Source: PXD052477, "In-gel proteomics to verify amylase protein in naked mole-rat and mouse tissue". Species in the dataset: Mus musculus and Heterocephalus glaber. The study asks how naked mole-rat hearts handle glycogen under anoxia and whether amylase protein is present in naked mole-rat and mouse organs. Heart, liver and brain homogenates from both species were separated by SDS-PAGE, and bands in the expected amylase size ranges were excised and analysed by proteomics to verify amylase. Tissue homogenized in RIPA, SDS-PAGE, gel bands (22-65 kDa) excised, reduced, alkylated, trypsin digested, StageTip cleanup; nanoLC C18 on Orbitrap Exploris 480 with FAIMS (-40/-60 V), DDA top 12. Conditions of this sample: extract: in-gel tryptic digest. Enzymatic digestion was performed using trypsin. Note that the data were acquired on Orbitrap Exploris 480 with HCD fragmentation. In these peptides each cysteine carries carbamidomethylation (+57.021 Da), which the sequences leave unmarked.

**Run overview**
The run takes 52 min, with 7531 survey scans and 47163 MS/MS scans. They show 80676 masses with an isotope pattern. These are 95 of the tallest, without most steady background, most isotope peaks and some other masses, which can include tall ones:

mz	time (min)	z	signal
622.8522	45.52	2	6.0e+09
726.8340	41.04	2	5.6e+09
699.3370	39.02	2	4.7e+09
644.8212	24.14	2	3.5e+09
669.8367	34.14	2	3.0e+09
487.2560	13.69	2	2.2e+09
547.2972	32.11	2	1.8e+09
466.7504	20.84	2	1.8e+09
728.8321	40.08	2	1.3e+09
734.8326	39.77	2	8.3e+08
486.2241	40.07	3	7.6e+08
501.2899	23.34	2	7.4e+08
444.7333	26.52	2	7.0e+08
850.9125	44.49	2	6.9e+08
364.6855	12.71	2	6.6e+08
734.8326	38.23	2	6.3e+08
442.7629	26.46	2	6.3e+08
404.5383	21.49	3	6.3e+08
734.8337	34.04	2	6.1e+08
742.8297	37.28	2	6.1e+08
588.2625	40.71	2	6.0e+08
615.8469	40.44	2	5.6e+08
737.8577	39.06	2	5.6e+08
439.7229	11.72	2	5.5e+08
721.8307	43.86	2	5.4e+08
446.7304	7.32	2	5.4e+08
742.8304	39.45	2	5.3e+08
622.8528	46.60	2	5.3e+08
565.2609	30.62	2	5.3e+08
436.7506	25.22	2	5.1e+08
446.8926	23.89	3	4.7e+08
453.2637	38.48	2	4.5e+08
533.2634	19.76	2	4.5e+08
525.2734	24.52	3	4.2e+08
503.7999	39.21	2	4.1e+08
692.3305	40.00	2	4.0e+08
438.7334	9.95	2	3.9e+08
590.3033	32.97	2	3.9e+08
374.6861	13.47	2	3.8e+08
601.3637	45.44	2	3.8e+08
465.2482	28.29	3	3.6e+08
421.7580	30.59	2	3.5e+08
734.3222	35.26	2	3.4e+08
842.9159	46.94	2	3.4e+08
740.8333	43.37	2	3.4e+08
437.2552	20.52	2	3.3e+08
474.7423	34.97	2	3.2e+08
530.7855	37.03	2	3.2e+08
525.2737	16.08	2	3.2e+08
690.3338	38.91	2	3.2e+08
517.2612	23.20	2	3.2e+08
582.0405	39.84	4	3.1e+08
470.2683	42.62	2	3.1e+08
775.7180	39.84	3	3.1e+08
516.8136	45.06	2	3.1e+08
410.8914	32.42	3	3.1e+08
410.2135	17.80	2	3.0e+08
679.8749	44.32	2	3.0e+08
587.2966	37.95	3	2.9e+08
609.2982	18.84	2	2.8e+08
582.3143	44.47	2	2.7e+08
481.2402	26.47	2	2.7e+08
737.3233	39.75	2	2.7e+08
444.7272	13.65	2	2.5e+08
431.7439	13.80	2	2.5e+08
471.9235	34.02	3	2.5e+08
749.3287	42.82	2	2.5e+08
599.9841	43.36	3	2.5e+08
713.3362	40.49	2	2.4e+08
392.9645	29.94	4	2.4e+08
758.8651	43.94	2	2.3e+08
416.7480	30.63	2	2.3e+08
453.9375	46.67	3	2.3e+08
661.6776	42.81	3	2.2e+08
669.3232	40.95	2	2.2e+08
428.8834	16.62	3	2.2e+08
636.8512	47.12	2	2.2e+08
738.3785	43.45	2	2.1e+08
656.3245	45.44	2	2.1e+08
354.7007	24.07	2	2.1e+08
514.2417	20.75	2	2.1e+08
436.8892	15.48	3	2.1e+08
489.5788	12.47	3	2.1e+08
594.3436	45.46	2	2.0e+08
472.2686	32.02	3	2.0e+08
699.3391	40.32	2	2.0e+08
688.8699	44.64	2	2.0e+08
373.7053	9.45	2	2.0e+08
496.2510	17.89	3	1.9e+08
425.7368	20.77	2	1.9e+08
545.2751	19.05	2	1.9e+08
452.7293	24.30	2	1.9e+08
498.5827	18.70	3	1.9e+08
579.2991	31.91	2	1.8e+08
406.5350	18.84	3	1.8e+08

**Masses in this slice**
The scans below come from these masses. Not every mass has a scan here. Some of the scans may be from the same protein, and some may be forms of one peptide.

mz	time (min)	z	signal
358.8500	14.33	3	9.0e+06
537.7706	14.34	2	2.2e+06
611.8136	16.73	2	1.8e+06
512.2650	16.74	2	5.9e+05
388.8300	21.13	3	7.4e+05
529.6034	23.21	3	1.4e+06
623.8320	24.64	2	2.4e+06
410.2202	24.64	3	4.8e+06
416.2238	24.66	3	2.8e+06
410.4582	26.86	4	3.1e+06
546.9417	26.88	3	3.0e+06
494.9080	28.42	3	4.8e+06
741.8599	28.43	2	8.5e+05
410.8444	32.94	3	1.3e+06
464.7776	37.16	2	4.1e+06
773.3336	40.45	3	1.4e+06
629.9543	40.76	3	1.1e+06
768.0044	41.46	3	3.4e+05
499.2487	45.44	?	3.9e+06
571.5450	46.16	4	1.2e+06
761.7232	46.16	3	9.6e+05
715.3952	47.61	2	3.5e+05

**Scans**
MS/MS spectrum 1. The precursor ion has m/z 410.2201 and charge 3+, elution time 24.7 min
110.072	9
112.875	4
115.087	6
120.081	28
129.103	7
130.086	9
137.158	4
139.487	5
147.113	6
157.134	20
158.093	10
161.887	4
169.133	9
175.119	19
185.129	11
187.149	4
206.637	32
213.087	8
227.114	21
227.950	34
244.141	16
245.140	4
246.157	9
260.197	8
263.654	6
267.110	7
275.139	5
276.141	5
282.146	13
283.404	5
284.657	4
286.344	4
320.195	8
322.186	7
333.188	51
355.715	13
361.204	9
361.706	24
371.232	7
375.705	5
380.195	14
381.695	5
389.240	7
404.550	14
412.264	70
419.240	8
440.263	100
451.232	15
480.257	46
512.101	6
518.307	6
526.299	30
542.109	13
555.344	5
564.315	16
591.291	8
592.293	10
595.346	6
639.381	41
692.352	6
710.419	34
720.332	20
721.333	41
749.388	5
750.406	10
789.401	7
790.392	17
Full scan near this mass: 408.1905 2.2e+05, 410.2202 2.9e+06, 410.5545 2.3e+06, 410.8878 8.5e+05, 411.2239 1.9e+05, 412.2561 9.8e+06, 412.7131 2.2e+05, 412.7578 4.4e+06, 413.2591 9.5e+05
Annotation: 120.081 = F immonium, 158.093 = y(1)-NH3, 175.119 = y(1), 227.114 = b(2)-NH3, 244.141 = b(2), 246.157 = y(2), 333.188 = y(3), 404.550 = prec-NH3 3+, 412.264 = a(4), 440.263 = b(4), 480.257 = y(4), 591.291 = y(5)-H2O, 749.388 = b(7)
Interpretation: SRPVPT(-18.01)EFSAR [50%]; SRPVPTE(-18.01)FSAR [40%]
These differ only in where the modification sits.
From: Sulfurtransferase (Mpst, A0AAX6P7S0, Heterocephalus glaber)

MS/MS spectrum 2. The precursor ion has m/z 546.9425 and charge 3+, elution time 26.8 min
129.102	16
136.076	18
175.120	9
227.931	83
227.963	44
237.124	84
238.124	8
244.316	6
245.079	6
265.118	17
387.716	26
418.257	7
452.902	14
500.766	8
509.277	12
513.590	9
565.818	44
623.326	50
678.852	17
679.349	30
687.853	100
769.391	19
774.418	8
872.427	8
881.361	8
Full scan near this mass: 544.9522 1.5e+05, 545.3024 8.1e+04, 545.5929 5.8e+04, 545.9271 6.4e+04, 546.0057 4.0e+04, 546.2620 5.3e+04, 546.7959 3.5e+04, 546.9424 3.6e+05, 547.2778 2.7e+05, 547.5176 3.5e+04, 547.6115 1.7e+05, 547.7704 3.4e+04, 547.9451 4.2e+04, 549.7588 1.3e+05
Annotation: 136.076 = Y immonium, 175.120 = y(1), 237.124 = a(2), 245.079 = internal ED, 265.118 = b(2), 387.716 = y(6) 2+, 418.257 = y(3), 500.766 = y(8)-NH3 2+, 509.277 = y(8) 2+, 565.818 = y(9) 2+, 623.326 = y(10) 2+, 678.852 = y(11)-H2O 2+, 679.349 = y(11)-NH3 2+, 687.853 = y(11) 2+, 769.391 = y(12) 2+, 774.418 = y(6), 872.427 = y(7)-NH3
Interpretation: TYEDIKDNLESRR [99%]
From: Sulfurtransferase (Mpst, A0AAX6P7S0, Heterocephalus glaber)

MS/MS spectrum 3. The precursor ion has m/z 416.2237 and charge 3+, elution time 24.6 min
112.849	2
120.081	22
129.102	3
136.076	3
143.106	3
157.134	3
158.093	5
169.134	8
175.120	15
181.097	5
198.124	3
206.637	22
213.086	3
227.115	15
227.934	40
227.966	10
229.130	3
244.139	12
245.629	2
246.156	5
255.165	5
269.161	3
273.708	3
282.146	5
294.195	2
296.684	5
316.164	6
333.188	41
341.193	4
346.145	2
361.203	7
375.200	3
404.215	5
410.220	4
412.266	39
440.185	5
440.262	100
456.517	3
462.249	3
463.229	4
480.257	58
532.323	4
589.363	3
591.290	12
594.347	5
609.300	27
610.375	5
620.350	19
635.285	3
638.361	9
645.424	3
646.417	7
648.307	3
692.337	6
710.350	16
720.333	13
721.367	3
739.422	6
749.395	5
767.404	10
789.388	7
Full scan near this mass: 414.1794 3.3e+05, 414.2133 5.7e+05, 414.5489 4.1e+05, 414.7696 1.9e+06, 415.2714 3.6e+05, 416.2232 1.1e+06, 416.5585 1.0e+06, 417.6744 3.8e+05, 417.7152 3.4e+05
Annotation: 120.081 = F immonium, 158.093 = y(1)-NH3, 175.120 = y(1), 227.115 = b(2)-NH3, 229.130 = y(2)-NH3, 244.139 = b(2), 246.156 = y(2), 269.161 = b(5) 2+, 316.164 = y(3)-NH3, 333.188 = y(3), 341.193 = b(3), 375.200 = b(7)-H2O 2+, 410.220 = prec-H2O 3+, 412.266 = a(4), 440.262 = b(4), 462.249 = y(4)-H2O, 463.229 = y(4)-NH3, 480.257 = y(4), 591.290 = y(5)-H2O, 609.300 = y(5), 620.350 = b(6)-H2O, 638.361 = b(6), 692.337 = y(6)-H2O, 710.350 = y(6), 749.395 = b(7)-H2O, 767.404 = b(7), 789.388 = y(7)-H2O
Interpretation: SRPVPTEFSAR [99%]
From: Sulfurtransferase (Mpst, A0AAX6P7S0, Heterocephalus glaber)

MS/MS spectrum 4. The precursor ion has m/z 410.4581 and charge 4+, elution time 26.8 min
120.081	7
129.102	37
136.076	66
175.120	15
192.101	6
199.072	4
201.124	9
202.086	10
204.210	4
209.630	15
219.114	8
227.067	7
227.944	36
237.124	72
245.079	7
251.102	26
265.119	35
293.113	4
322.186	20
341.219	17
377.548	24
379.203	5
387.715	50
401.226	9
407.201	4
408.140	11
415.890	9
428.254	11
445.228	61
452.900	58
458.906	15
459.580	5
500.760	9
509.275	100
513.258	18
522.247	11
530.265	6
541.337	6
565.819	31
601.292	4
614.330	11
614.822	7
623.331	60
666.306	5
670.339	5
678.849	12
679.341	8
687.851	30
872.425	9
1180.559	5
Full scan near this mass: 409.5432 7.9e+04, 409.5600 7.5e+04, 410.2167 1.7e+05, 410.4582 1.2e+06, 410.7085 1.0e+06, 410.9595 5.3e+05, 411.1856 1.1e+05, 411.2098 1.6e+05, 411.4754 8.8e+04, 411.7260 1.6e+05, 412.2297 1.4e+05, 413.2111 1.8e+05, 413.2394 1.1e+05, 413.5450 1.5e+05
Same neutral mass as scan 2, in a different charge state and at about the same time. Shared peaks include scan 2's b(2), y(1), y(6) 2+, y(8) 2+, y(9) 2+, y(10) 2+ and y(11) 2+.
Annotation: 136.076 = Y immonium, 175.120 = y(1), 209.630 = y(3) 2+, 227.067 = internal ED-H2O, 237.124 = a(2), 245.079 = internal ED, 265.119 = b(2), 293.113 = internal YE, 377.548 = y(9) 3+, 379.203 = y(6)-NH3 2+, 387.715 = y(6) 2+, 401.226 = y(3)-NH3, 408.140 = internal YED, 415.890 = y(10) 3+, 445.228 = y(7) 2+, 458.906 = y(11) 3+, 500.760 = y(8)-NH3 2+, 509.275 = y(8) 2+, 513.258 = y(12) 3+, 530.265 = y(4)-NH3, 565.819 = y(9) 2+, 614.330 = y(10)-H2O 2+, 614.822 = y(10)-NH3 2+, 623.331 = y(10) 2+, 678.849 = y(11)-H2O 2+, 679.341 = y(11)-NH3 2+, 687.851 = y(11) 2+, 872.425 = y(7)-NH3
Interpretation: TYEDIKDNLESRR [99%]
From: Sulfurtransferase (Mpst, A0AAX6P7S0, Heterocephalus glaber)

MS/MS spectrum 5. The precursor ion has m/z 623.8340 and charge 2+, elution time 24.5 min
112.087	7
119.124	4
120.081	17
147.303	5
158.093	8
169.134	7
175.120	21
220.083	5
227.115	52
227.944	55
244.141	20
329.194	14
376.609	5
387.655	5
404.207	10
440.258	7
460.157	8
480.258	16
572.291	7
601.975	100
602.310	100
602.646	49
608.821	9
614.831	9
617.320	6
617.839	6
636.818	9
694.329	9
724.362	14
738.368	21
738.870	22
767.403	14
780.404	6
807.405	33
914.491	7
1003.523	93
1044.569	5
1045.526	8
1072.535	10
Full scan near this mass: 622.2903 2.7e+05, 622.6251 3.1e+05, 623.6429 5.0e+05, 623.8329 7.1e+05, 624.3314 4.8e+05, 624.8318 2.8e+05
Same neutral mass as scan 3, in a different charge state and at about the same time. The peaks in common include scan 3's b(2), b(4), b(7), y(1) and y(4).
Annotation: 112.087 = R-NH3 immonium, 120.081 = F immonium, 158.093 = y(1)-NH3, 175.120 = y(1), 227.115 = b(2)-NH3, 244.141 = b(2), 404.207 = y(7) 2+, 440.258 = b(4), 480.258 = y(4), 614.831 = prec-H2O 2+, 767.403 = b(7), 807.405 = y(7), 914.491 = b(8), 1003.523 = y(9), 1072.535 = b(10)
Interpretation: SRPVPTEFSAR [98%]
From: Sulfurtransferase (Mpst, A0AAX6P7S0, Heterocephalus glaber)

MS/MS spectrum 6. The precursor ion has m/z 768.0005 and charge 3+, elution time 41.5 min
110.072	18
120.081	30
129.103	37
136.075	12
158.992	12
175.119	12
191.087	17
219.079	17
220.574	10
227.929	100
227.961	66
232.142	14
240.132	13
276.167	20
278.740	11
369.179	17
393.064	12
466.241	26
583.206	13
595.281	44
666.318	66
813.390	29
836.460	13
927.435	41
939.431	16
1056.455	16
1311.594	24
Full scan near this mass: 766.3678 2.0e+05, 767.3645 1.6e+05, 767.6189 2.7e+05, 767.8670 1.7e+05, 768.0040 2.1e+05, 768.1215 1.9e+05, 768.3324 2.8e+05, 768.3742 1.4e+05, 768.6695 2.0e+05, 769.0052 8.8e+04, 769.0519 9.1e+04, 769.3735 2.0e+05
Annotation: 110.072 = H immonium, 120.081 = F immonium, 136.075 = Y immonium, 175.119 = y(1), 191.087 = a(2), 219.079 = b(2), 232.142 = y(2), 466.241 = y(4), 595.281 = y(5), 666.318 = y(6), 813.390 = y(7), 927.435 = y(8), 1056.455 = y(9), 1311.594 = y(12)
Interpretation: MSPYDHM(+15.99)LPSAENFAEYAGR [95%]
From: Sulfurtransferase (Mpst, A0AAX6P7S0, Heterocephalus glaber)

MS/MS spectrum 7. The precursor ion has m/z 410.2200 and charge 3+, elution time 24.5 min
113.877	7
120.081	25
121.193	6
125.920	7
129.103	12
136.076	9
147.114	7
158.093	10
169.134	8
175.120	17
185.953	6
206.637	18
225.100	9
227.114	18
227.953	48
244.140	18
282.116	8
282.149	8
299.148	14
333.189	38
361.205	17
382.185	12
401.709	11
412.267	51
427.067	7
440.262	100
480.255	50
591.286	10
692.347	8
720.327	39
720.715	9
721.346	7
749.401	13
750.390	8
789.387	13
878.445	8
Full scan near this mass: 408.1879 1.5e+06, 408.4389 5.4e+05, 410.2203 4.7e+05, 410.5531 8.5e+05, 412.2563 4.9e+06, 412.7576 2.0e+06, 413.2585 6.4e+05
Relative to scan 3, this peptide measures about 18.01 Da lighter. Recurring here: that scan's b(2), b(4), y(1), y(3) and y(4). Shifted by that mass: that scan's b(7) to 749.401, y(6) to 692.347.
Annotation: 120.081 = F immonium, 158.093 = y(1)-NH3, 175.120 = y(1), 227.114 = b(2)-NH3, 244.140 = b(2), 333.189 = y(3), 412.267 = a(4), 440.262 = b(4), 480.255 = y(4), 591.286 = y(5)-H2O, 692.347 = y(6), 749.401 = b(7), 789.387 = y(7), 878.445 = b(8)-H2O
Interpretation: SRPVPT(-18.01)EFSAR [55%]; SRPVPTE(-18.01)FSAR [35%]
These differ only in where the modification sits.
From: Sulfurtransferase (Mpst, A0AAX6P7S0, Heterocephalus glaber)

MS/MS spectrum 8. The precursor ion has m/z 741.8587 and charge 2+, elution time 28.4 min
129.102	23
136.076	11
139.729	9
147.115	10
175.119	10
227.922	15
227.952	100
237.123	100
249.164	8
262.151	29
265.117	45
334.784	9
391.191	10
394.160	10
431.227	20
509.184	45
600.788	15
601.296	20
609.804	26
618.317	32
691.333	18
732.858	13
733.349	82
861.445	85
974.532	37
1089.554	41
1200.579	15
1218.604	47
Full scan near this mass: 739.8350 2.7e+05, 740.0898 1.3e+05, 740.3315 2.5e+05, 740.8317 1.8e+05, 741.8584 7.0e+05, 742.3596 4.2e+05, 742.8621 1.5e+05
Against scan 4, this peptide measures about 156.10 Da lighter. Shared peaks include that scan's b(2) and y(1). Shifted by that mass, divided by the ion's charge: that scan's y(8) 2+ to 431.227 (y(7) 2+ here), y(11) 2+ to 609.804 (y(10) 2+ here).
Annotation: 136.076 = Y immonium, 175.119 = y(1), 237.123 = a(2), 262.151 = y(2), 265.117 = b(2), 391.191 = y(3), 394.160 = b(3), 431.227 = y(7) 2+, 509.184 = b(4), 600.788 = y(10)-H2O 2+, 601.296 = y(5)-NH3, 609.804 = y(10) 2+, 618.317 = y(5), 691.333 = y(11) 2+, 732.858 = prec-H2O 2+, 733.349 = y(6), 861.445 = y(7), 974.532 = y(8), 1089.554 = y(9), 1200.579 = y(10)-H2O, 1218.604 = y(10)
Interpretation: TYEDIKDNLESR [99%]
From: Sulfurtransferase (Mpst, A0AAX6P7S0, Heterocephalus glaber)

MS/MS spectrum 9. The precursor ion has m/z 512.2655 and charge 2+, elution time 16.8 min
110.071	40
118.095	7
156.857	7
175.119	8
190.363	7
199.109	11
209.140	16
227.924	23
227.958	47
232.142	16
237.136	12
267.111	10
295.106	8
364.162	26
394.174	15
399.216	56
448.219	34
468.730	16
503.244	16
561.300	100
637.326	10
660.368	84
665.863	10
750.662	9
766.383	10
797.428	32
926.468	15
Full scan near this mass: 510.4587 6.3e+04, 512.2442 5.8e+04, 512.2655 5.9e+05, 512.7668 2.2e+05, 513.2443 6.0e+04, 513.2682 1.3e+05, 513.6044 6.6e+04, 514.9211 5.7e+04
Annotation: 110.071 = H immonium, 175.119 = y(1), 199.109 = a(2), 209.140 = internal HV-CO, 232.142 = y(2), 237.136 = internal HV, 267.111 = internal EH, 364.162 = b(3), 399.216 = y(7) 2+, 448.219 = y(4), 561.300 = y(5), 660.368 = y(6), 797.428 = y(7), 926.468 = y(8)
Interpretation: PEHVISEGR [99%]
From: Sulfurtransferase (Mpst, A0AAX6P7S0, Heterocephalus glaber)

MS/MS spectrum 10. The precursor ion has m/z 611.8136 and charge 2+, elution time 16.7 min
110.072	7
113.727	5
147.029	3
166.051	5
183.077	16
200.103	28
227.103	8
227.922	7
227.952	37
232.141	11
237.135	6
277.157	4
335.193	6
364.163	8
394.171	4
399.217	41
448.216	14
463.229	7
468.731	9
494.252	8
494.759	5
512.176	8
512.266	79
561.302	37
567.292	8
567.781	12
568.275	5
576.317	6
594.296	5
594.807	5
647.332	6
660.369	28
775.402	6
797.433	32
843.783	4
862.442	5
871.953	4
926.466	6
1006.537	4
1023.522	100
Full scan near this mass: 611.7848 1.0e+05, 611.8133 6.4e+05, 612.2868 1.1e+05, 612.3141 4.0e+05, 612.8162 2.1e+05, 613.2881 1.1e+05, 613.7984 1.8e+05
Relative to scan 9, this peptide measures about 199.10 Da heavier. The two peak together, so the shorter may have broken off the longer in the ion source. Recurring here: scan 9's y(2), y(4), y(5), y(6), y(7), y(7) 2+ and y(8).
Annotation: 110.072 = H immonium, 183.077 = b(2)-NH3, 200.103 = b(2), 227.103 = internal PE, 232.141 = y(2), 237.135 = internal HV, 364.163 = internal PEH, 399.217 = y(7) 2+, 448.216 = y(4), 463.229 = internal PEHV, 512.266 = y(9) 2+, 561.302 = y(5), 567.292 = y(10)-H2O 2+, 567.781 = y(10)-NH3 2+, 576.317 = internal PEHVI, 660.369 = y(6), 797.433 = y(7), 862.442 = b(8), 926.466 = y(8), 1023.522 = y(9)
Interpretation: AQPEHVISEGR [99%]
From: Sulfurtransferase (Mpst, A0AAX6P7S0, Heterocephalus glaber)

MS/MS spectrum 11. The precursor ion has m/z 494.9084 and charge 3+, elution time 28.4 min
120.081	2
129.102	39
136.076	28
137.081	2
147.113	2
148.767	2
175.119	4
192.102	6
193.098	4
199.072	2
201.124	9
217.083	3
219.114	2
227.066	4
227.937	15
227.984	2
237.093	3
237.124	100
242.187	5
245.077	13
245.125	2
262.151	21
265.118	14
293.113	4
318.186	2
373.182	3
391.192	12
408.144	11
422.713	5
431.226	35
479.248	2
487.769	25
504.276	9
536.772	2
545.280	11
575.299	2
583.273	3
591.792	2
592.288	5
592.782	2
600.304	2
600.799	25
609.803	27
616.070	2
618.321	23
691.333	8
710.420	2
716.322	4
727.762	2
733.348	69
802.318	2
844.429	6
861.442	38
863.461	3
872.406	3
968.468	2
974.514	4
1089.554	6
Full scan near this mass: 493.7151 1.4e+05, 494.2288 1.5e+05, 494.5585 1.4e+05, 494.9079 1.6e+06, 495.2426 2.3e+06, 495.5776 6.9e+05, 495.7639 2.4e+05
The same neutral mass as scan 8, at another charge and at about the same time. Recurring here: scan 8's y(3), y(5), y(6), y(7), y(7) 2+, y(9), y(10) 2+ and y(11) 2+.
Annotation: 136.076 = Y immonium, 137.081 = Y immonium isotope, 175.119 = y(1), 199.072 = internal ES-H2O, 217.083 = internal ES, 227.066 = internal ED-H2O, 237.124 = a(2), 242.187 = internal IK, 245.077 = internal ED, 245.125 = y(2)-NH3, 262.151 = y(2), 265.118 = b(2), 293.113 = internal YE, 373.182 = y(3)-H2O, 391.192 = y(3), 422.713 = y(7)-NH3 2+, 431.226 = y(7) 2+, 487.769 = y(8) 2+, 504.276 = y(4), 536.772 = y(9)-NH3 2+, 545.280 = y(9) 2+, 600.304 = y(5)-H2O, 600.799 = y(10)-H2O 2+, 609.803 = y(10) 2+, 618.321 = y(5), 691.333 = y(11) 2+, 716.322 = y(6)-NH3, 733.348 = y(6), 861.442 = y(7), 1089.554 = y(9)
Interpretation: TYEDIKDNLESR [99%]
From: Sulfurtransferase (Mpst, A0AAX6P7S0, Heterocephalus glaber)

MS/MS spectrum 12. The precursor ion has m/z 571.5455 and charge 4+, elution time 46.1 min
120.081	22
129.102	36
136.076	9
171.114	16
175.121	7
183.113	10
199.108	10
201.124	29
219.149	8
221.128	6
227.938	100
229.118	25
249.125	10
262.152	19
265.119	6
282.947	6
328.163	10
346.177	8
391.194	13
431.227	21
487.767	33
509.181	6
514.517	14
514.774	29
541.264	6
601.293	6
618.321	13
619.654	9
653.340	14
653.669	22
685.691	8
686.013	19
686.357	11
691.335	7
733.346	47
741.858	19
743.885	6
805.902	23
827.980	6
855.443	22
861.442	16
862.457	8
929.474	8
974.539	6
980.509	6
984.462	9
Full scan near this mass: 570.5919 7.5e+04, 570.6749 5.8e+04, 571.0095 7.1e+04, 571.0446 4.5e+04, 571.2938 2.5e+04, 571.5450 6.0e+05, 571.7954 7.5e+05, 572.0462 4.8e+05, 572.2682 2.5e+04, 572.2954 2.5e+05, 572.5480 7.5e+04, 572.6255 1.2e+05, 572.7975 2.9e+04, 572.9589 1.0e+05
Against scan 11, the neutral mass is about 800.45 Da heavier. The peaks in common include scan 11's y(2), y(3), y(5), y(6), y(7), y(7) 2+, y(8) 2+ and y(11) 2+.
Annotation: 120.081 = F immonium, 136.076 = Y immonium, 171.114 = internal PT-CO, 175.121 = y(1), 199.108 = internal PT, 201.124 = a(2), 221.128 = internal TF-CO, 229.118 = b(2), 249.125 = internal TF, 262.152 = y(2), 265.119 = internal TY, 346.177 = internal PTF, 391.194 = y(3), 431.227 = y(7) 2+, 487.767 = y(8) 2+, 514.517 = y(17) 4+, 601.293 = y(5)-NH3, 618.321 = y(5), 619.654 = y(15) 3+, 653.340 = y(16) 3+, 653.669 = y(16) 3+ isotope, 685.691 = y(17) 3+, 691.335 = y(11) 2+, 733.346 = y(6), 741.858 = y(12) 2+, 805.902 = y(13) 2+, 855.443 = y(14) 2+, 861.442 = y(7), 974.539 = y(8)
Interpretation: LDPTFVKTYEDIKDNLESR [99%]
From: Sulfurtransferase (Mpst, A0AAX6P7S0, Heterocephalus glaber)

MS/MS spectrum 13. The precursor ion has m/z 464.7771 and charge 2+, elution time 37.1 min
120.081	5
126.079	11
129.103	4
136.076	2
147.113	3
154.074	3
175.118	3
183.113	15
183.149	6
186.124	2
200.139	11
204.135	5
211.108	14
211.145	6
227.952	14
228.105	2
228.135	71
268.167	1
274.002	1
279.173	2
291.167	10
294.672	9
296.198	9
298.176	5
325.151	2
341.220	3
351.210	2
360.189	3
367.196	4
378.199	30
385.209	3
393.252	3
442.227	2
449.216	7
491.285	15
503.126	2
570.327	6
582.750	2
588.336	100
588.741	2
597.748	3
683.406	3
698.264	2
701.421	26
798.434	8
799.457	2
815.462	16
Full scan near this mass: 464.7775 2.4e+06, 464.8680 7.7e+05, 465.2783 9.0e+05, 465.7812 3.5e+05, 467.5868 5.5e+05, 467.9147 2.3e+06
Annotation: 129.103 = y(1)-H2O, 147.113 = y(1), 183.149 = internal LP-CO, 186.124 = y(2)-H2O, 200.139 = a(2), 204.135 = y(2), 211.108 = b(2)-NH3, 211.145 = internal LP, 228.135 = b(2), 291.167 = y(3), 294.672 = y(6) 2+, 298.176 = internal PLS, 341.220 = b(3), 351.210 = y(7) 2+, 360.189 = y(4)-H2O, 378.199 = y(4), 385.209 = internal PLSS, 442.227 = internal PLSSG, 491.285 = y(5), 570.327 = y(6)-H2O, 588.336 = y(6), 683.406 = y(7)-H2O, 701.421 = y(7), 798.434 = y(8)-NH3, 815.462 = y(8)
Interpretation: LNLPLSSGK [99%]
From: Sulfurtransferase (Mpst, A0AAX6P7S0, Heterocephalus glaber)

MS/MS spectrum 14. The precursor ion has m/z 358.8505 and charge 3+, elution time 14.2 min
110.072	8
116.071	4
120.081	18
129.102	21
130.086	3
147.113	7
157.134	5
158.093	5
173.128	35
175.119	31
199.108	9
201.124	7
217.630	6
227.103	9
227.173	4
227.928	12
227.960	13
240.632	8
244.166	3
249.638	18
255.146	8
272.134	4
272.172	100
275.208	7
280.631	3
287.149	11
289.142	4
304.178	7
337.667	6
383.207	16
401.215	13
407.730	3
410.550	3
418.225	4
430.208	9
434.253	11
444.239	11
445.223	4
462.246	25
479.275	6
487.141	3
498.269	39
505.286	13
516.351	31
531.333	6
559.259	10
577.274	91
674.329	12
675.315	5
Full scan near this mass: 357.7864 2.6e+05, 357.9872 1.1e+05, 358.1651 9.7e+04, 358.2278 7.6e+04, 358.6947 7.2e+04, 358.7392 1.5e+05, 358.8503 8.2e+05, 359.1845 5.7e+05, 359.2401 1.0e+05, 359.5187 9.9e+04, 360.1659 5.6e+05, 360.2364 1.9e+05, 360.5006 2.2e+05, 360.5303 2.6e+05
Annotation: 120.081 = F immonium, 158.093 = y(1)-NH3, 175.119 = y(1), 199.108 = internal PE-CO, 227.103 = internal PE, 240.632 = y(4)-H2O 2+, 249.638 = y(4) 2+, 255.146 = y(2)-NH3, 272.172 = y(2), 280.631 = b(5)-NH3 2+, 287.149 = b(2)-NH3, 289.142 = b(5) 2+, 304.178 = b(2), 337.667 = b(6) 2+, 383.207 = y(3)-H2O, 401.215 = y(3), 430.208 = internal RGTD, 434.253 = a(4), 444.239 = b(4)-H2O, 445.223 = b(4)-NH3, 462.246 = b(4), 498.269 = y(4), 559.259 = b(5)-H2O, 577.274 = b(5), 674.329 = b(6)
Interpretation: FRGTDPEPR [99%]
From: Sulfurtransferase (Mpst, A0AAX6P7S0, Heterocephalus glaber)

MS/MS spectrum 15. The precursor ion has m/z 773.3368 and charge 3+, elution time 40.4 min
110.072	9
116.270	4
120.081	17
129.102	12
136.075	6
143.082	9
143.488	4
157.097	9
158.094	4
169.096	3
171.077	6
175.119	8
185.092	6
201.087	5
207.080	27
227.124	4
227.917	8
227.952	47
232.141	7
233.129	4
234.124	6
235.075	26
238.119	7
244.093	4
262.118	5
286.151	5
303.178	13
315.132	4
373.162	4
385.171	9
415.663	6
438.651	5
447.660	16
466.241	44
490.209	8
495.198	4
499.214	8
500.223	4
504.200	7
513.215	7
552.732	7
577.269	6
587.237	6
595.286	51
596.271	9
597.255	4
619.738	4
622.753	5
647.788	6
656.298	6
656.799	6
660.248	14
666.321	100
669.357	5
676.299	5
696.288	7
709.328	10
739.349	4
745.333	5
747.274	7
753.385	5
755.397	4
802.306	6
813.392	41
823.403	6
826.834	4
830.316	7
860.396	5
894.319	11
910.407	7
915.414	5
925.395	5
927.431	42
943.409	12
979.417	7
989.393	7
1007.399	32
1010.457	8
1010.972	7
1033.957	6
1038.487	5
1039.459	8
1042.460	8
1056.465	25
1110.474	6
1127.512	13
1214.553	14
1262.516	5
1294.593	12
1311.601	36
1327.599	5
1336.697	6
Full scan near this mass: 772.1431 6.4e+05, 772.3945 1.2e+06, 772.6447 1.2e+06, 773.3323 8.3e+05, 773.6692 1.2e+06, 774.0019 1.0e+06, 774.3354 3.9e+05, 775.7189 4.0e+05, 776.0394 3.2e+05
Relative to scan 6, this peptide measures about 16.01 Da heavier. The peaks in common include scan 6's y(2), y(4), y(5), y(6), y(7), y(8), y(9) and y(12).
Annotation: 110.072 = H immonium, 120.081 = F immonium, 136.075 = Y immonium, 157.097 = internal SP-CO, 158.094 = y(1)-NH3, 171.077 = b(2)-CH4SO, 175.119 = y(1), 185.092 = internal SP, 201.087 = internal AE, 207.080 = a(2), 232.141 = y(2), 234.124 = internal NF-CO, 235.075 = b(2), 244.093 = internal EN, 262.118 = internal NF, 286.151 = y(3)-NH3, 303.178 = y(3), 315.132 = internal AEN, 385.171 = internal PSAE, 438.651 = b(7)-H2O 2+, 447.660 = b(7) 2+, 466.241 = y(4), 495.198 = b(4), 499.214 = internal PSAEN, 504.200 = b(8) 2+, 513.215 = internal DHM(+15.99)L, 552.732 = b(9) 2+, 577.269 = y(5)-H2O, 587.237 = b(10)-H2O 2+, 595.286 = y(5), 622.753 = b(11)-H2O 2+, 647.788 = y(12)-NH3 2+, 656.298 = y(12) 2+, 656.799 = y(12) 2+ isotope, 660.248 = internal PYDHM(+15.99), 666.321 = y(6), 696.288 = b(12) 2+, 747.274 = b(6), 813.392 = y(7), 826.834 = b(14) 2+, 830.316 = b(7)-CH4SO, 894.319 = b(7), 910.407 = y(8)-NH3, 927.431 = y(8), 989.393 = b(8)-H2O, 1007.399 = b(8), 1033.957 = y(18)-NH3 2+, 1039.459 = y(9)-NH3, 1042.460 = y(18) 2+, 1056.465 = y(9), 1110.474 = y(10)-NH3, 1127.512 = y(10), 1214.553 = y(11), 1262.516 = b(11), 1311.601 = y(12)
Interpretation: M(+15.99)SPYDHM(+15.99)LPSAENFAEYAGR [99%]
From: Sulfurtransferase (Mpst, A0AAX6P7S0, Heterocephalus glaber)

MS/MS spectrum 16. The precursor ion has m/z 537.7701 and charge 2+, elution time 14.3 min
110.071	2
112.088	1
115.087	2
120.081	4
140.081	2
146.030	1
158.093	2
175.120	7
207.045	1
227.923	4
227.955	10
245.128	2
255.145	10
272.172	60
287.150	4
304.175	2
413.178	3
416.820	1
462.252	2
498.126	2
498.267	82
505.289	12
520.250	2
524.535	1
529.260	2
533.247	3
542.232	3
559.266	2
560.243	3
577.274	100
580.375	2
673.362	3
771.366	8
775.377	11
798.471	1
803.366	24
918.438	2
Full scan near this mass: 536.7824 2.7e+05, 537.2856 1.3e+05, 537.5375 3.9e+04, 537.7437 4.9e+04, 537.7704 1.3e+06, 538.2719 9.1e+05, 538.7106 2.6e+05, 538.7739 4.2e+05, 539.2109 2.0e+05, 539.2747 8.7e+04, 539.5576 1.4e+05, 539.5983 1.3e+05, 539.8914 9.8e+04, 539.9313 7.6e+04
Same neutral mass as scan 14, in a different charge state and at about the same time. Recurring here: scan 14's b(2), b(4), b(5), y(1), y(2) and y(4).
Annotation: 112.088 = R-NH3 immonium, 120.081 = F immonium, 158.093 = y(1)-NH3, 175.120 = y(1), 255.145 = y(2)-NH3, 272.172 = y(2), 287.150 = b(2)-NH3, 304.175 = b(2), 462.252 = b(4), 498.267 = y(4), 529.260 = prec-NH3 2+, 559.266 = b(5)-H2O, 560.243 = b(5)-NH3, 577.274 = b(5), 771.366 = y(7), 775.377 = a(7), 803.366 = b(7)
Interpretation: FRGTDPEPR [99%]
From: Sulfurtransferase (Mpst, A0AAX6P7S0, Heterocephalus glaber)

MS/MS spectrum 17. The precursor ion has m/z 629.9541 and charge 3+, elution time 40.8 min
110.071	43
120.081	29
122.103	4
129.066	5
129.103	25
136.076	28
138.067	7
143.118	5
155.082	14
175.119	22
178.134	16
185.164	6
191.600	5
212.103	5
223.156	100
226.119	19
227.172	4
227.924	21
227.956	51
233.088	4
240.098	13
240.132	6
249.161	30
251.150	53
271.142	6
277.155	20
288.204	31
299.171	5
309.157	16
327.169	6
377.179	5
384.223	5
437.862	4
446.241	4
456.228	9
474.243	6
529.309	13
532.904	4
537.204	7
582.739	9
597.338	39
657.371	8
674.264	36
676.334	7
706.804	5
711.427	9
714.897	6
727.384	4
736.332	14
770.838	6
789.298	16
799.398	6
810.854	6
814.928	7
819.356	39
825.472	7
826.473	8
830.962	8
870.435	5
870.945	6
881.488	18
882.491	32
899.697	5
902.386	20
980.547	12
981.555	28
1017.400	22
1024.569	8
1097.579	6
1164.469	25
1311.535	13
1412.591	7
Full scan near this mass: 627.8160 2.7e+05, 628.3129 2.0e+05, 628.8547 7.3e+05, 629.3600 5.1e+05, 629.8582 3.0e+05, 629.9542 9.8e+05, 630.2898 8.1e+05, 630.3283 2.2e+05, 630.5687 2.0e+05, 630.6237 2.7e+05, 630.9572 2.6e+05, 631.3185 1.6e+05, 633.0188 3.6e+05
Annotation: 110.071 = H immonium, 120.081 = F immonium, 129.066 = internal GA, 155.082 = internal PG, 175.119 = y(1), 223.156 = a(2), 226.119 = internal PGA, 251.150 = b(2), 327.169 = internal PGAT, 377.179 = y(3), 537.204 = y(4), 582.739 = y(9) 2+, 674.264 = y(5), 676.334 = b(12) 2+, 706.804 = y(11) 2+, 770.838 = y(13) 2+, 789.298 = y(6), 810.854 = y(14)-NH3 2+, 819.356 = y(14) 2+, 902.386 = y(7), 1017.400 = y(8), 1164.469 = y(9), 1311.535 = y(10), 1412.591 = y(11)
Interpretation: HIPGATFFDIDHCSDR [99%]
From: Sulfurtransferase (Mpst, A0AAX6P7S0, Heterocephalus glaber)

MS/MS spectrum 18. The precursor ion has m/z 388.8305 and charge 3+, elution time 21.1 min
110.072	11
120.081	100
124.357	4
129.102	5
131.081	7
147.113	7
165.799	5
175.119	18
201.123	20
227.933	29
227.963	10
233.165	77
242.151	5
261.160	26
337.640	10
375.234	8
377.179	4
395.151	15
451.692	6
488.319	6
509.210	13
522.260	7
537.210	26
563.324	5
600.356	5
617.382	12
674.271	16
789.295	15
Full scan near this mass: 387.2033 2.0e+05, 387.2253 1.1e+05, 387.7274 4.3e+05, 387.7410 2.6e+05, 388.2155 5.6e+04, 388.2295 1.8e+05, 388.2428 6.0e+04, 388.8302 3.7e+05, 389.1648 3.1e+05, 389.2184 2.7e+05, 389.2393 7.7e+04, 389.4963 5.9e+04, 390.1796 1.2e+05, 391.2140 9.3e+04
Relative to scan 17, the neutral mass is about 723.37 Da lighter. The peaks in common include that scan's y(1), y(3), y(4), y(5) and y(6).
Annotation: 110.072 = H immonium, 120.081 = F immonium, 175.119 = y(1), 337.640 = y(5) 2+, 377.179 = y(3), 395.151 = y(6) 2+, 451.692 = y(7) 2+, 509.210 = y(8) 2+, 537.210 = y(4), 674.271 = y(5), 789.295 = y(6)
Interpretation: FDIDHCSDR [99%]
From: Sulfurtransferase (Mpst, A0AAX6P7S0, Heterocephalus glaber)

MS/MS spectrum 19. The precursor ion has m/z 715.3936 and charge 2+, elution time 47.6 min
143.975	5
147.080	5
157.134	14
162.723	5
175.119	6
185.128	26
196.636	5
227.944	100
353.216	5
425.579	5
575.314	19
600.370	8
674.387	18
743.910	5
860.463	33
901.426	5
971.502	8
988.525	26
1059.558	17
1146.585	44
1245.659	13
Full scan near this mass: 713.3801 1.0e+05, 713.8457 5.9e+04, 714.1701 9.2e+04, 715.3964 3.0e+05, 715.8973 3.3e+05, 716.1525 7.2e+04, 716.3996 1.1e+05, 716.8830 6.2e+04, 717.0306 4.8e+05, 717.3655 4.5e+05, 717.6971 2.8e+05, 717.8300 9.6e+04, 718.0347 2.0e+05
Annotation: 157.134 = a(2), 175.119 = y(1), 185.128 = b(2), 353.216 = b(4)-H2O, 575.314 = y(5), 674.387 = y(6), 860.463 = y(7), 971.502 = y(8)-NH3, 988.525 = y(8), 1059.558 = y(9), 1146.585 = y(10), 1245.659 = y(11)
Interpretation: ALVSAQWVSEALR [99%]
From: Sulfurtransferase (Mpst, A0AAX6P7S0, Heterocephalus glaber)

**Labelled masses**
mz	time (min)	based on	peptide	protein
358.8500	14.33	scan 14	FRGTDPEPR	Mpst
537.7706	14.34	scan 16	FRGTDPEPR	Mpst
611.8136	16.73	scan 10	AQPEHVISEGR	Mpst
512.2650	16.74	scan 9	PEHVISEGR	Mpst
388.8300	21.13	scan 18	FDIDHCSDR	Mpst
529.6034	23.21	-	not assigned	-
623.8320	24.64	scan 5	SRPVPTEFSAR	Mpst
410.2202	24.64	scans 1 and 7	SRPVPT(-18.01)EFSAR (site uncertain)	Mpst
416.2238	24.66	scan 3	SRPVPTEFSAR	Mpst
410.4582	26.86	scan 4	TYEDIKDNLESRR	Mpst
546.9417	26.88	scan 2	TYEDIKDNLESRR	Mpst
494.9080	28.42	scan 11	TYEDIKDNLESR	Mpst
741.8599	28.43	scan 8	TYEDIKDNLESR	Mpst
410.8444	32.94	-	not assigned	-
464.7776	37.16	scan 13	LNLPLSSGK	Mpst
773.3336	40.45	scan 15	M(+15.99)SPYDHM(+15.99)LPSAENFAEYAGR	Mpst
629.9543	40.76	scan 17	HIPGATFFDIDHCSDR	Mpst
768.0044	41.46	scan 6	MSPYDHM(+15.99)LPSAENFAEYAGR	Mpst
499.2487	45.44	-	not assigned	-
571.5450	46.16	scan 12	LDPTFVKTYEDIKDNLESR	Mpst
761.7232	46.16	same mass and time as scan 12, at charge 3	LDPTFVKTYEDIKDNLESR	Mpst
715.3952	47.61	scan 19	ALVSAQWVSEALR	Mpst

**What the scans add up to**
- Scans 1, 2, 3, 4, 5, 6, 7, 8, 9, 10, 11, 12, 13, 14, 15, 16, 17, 18 and 19: 12 peptides of Sulfurtransferase (Mpst, A0AAX6P7S0, Heterocephalus glaber). These scans cover residues 31-43, 75-110, 160-199, 211-219 and 305-315 of its 319 residues.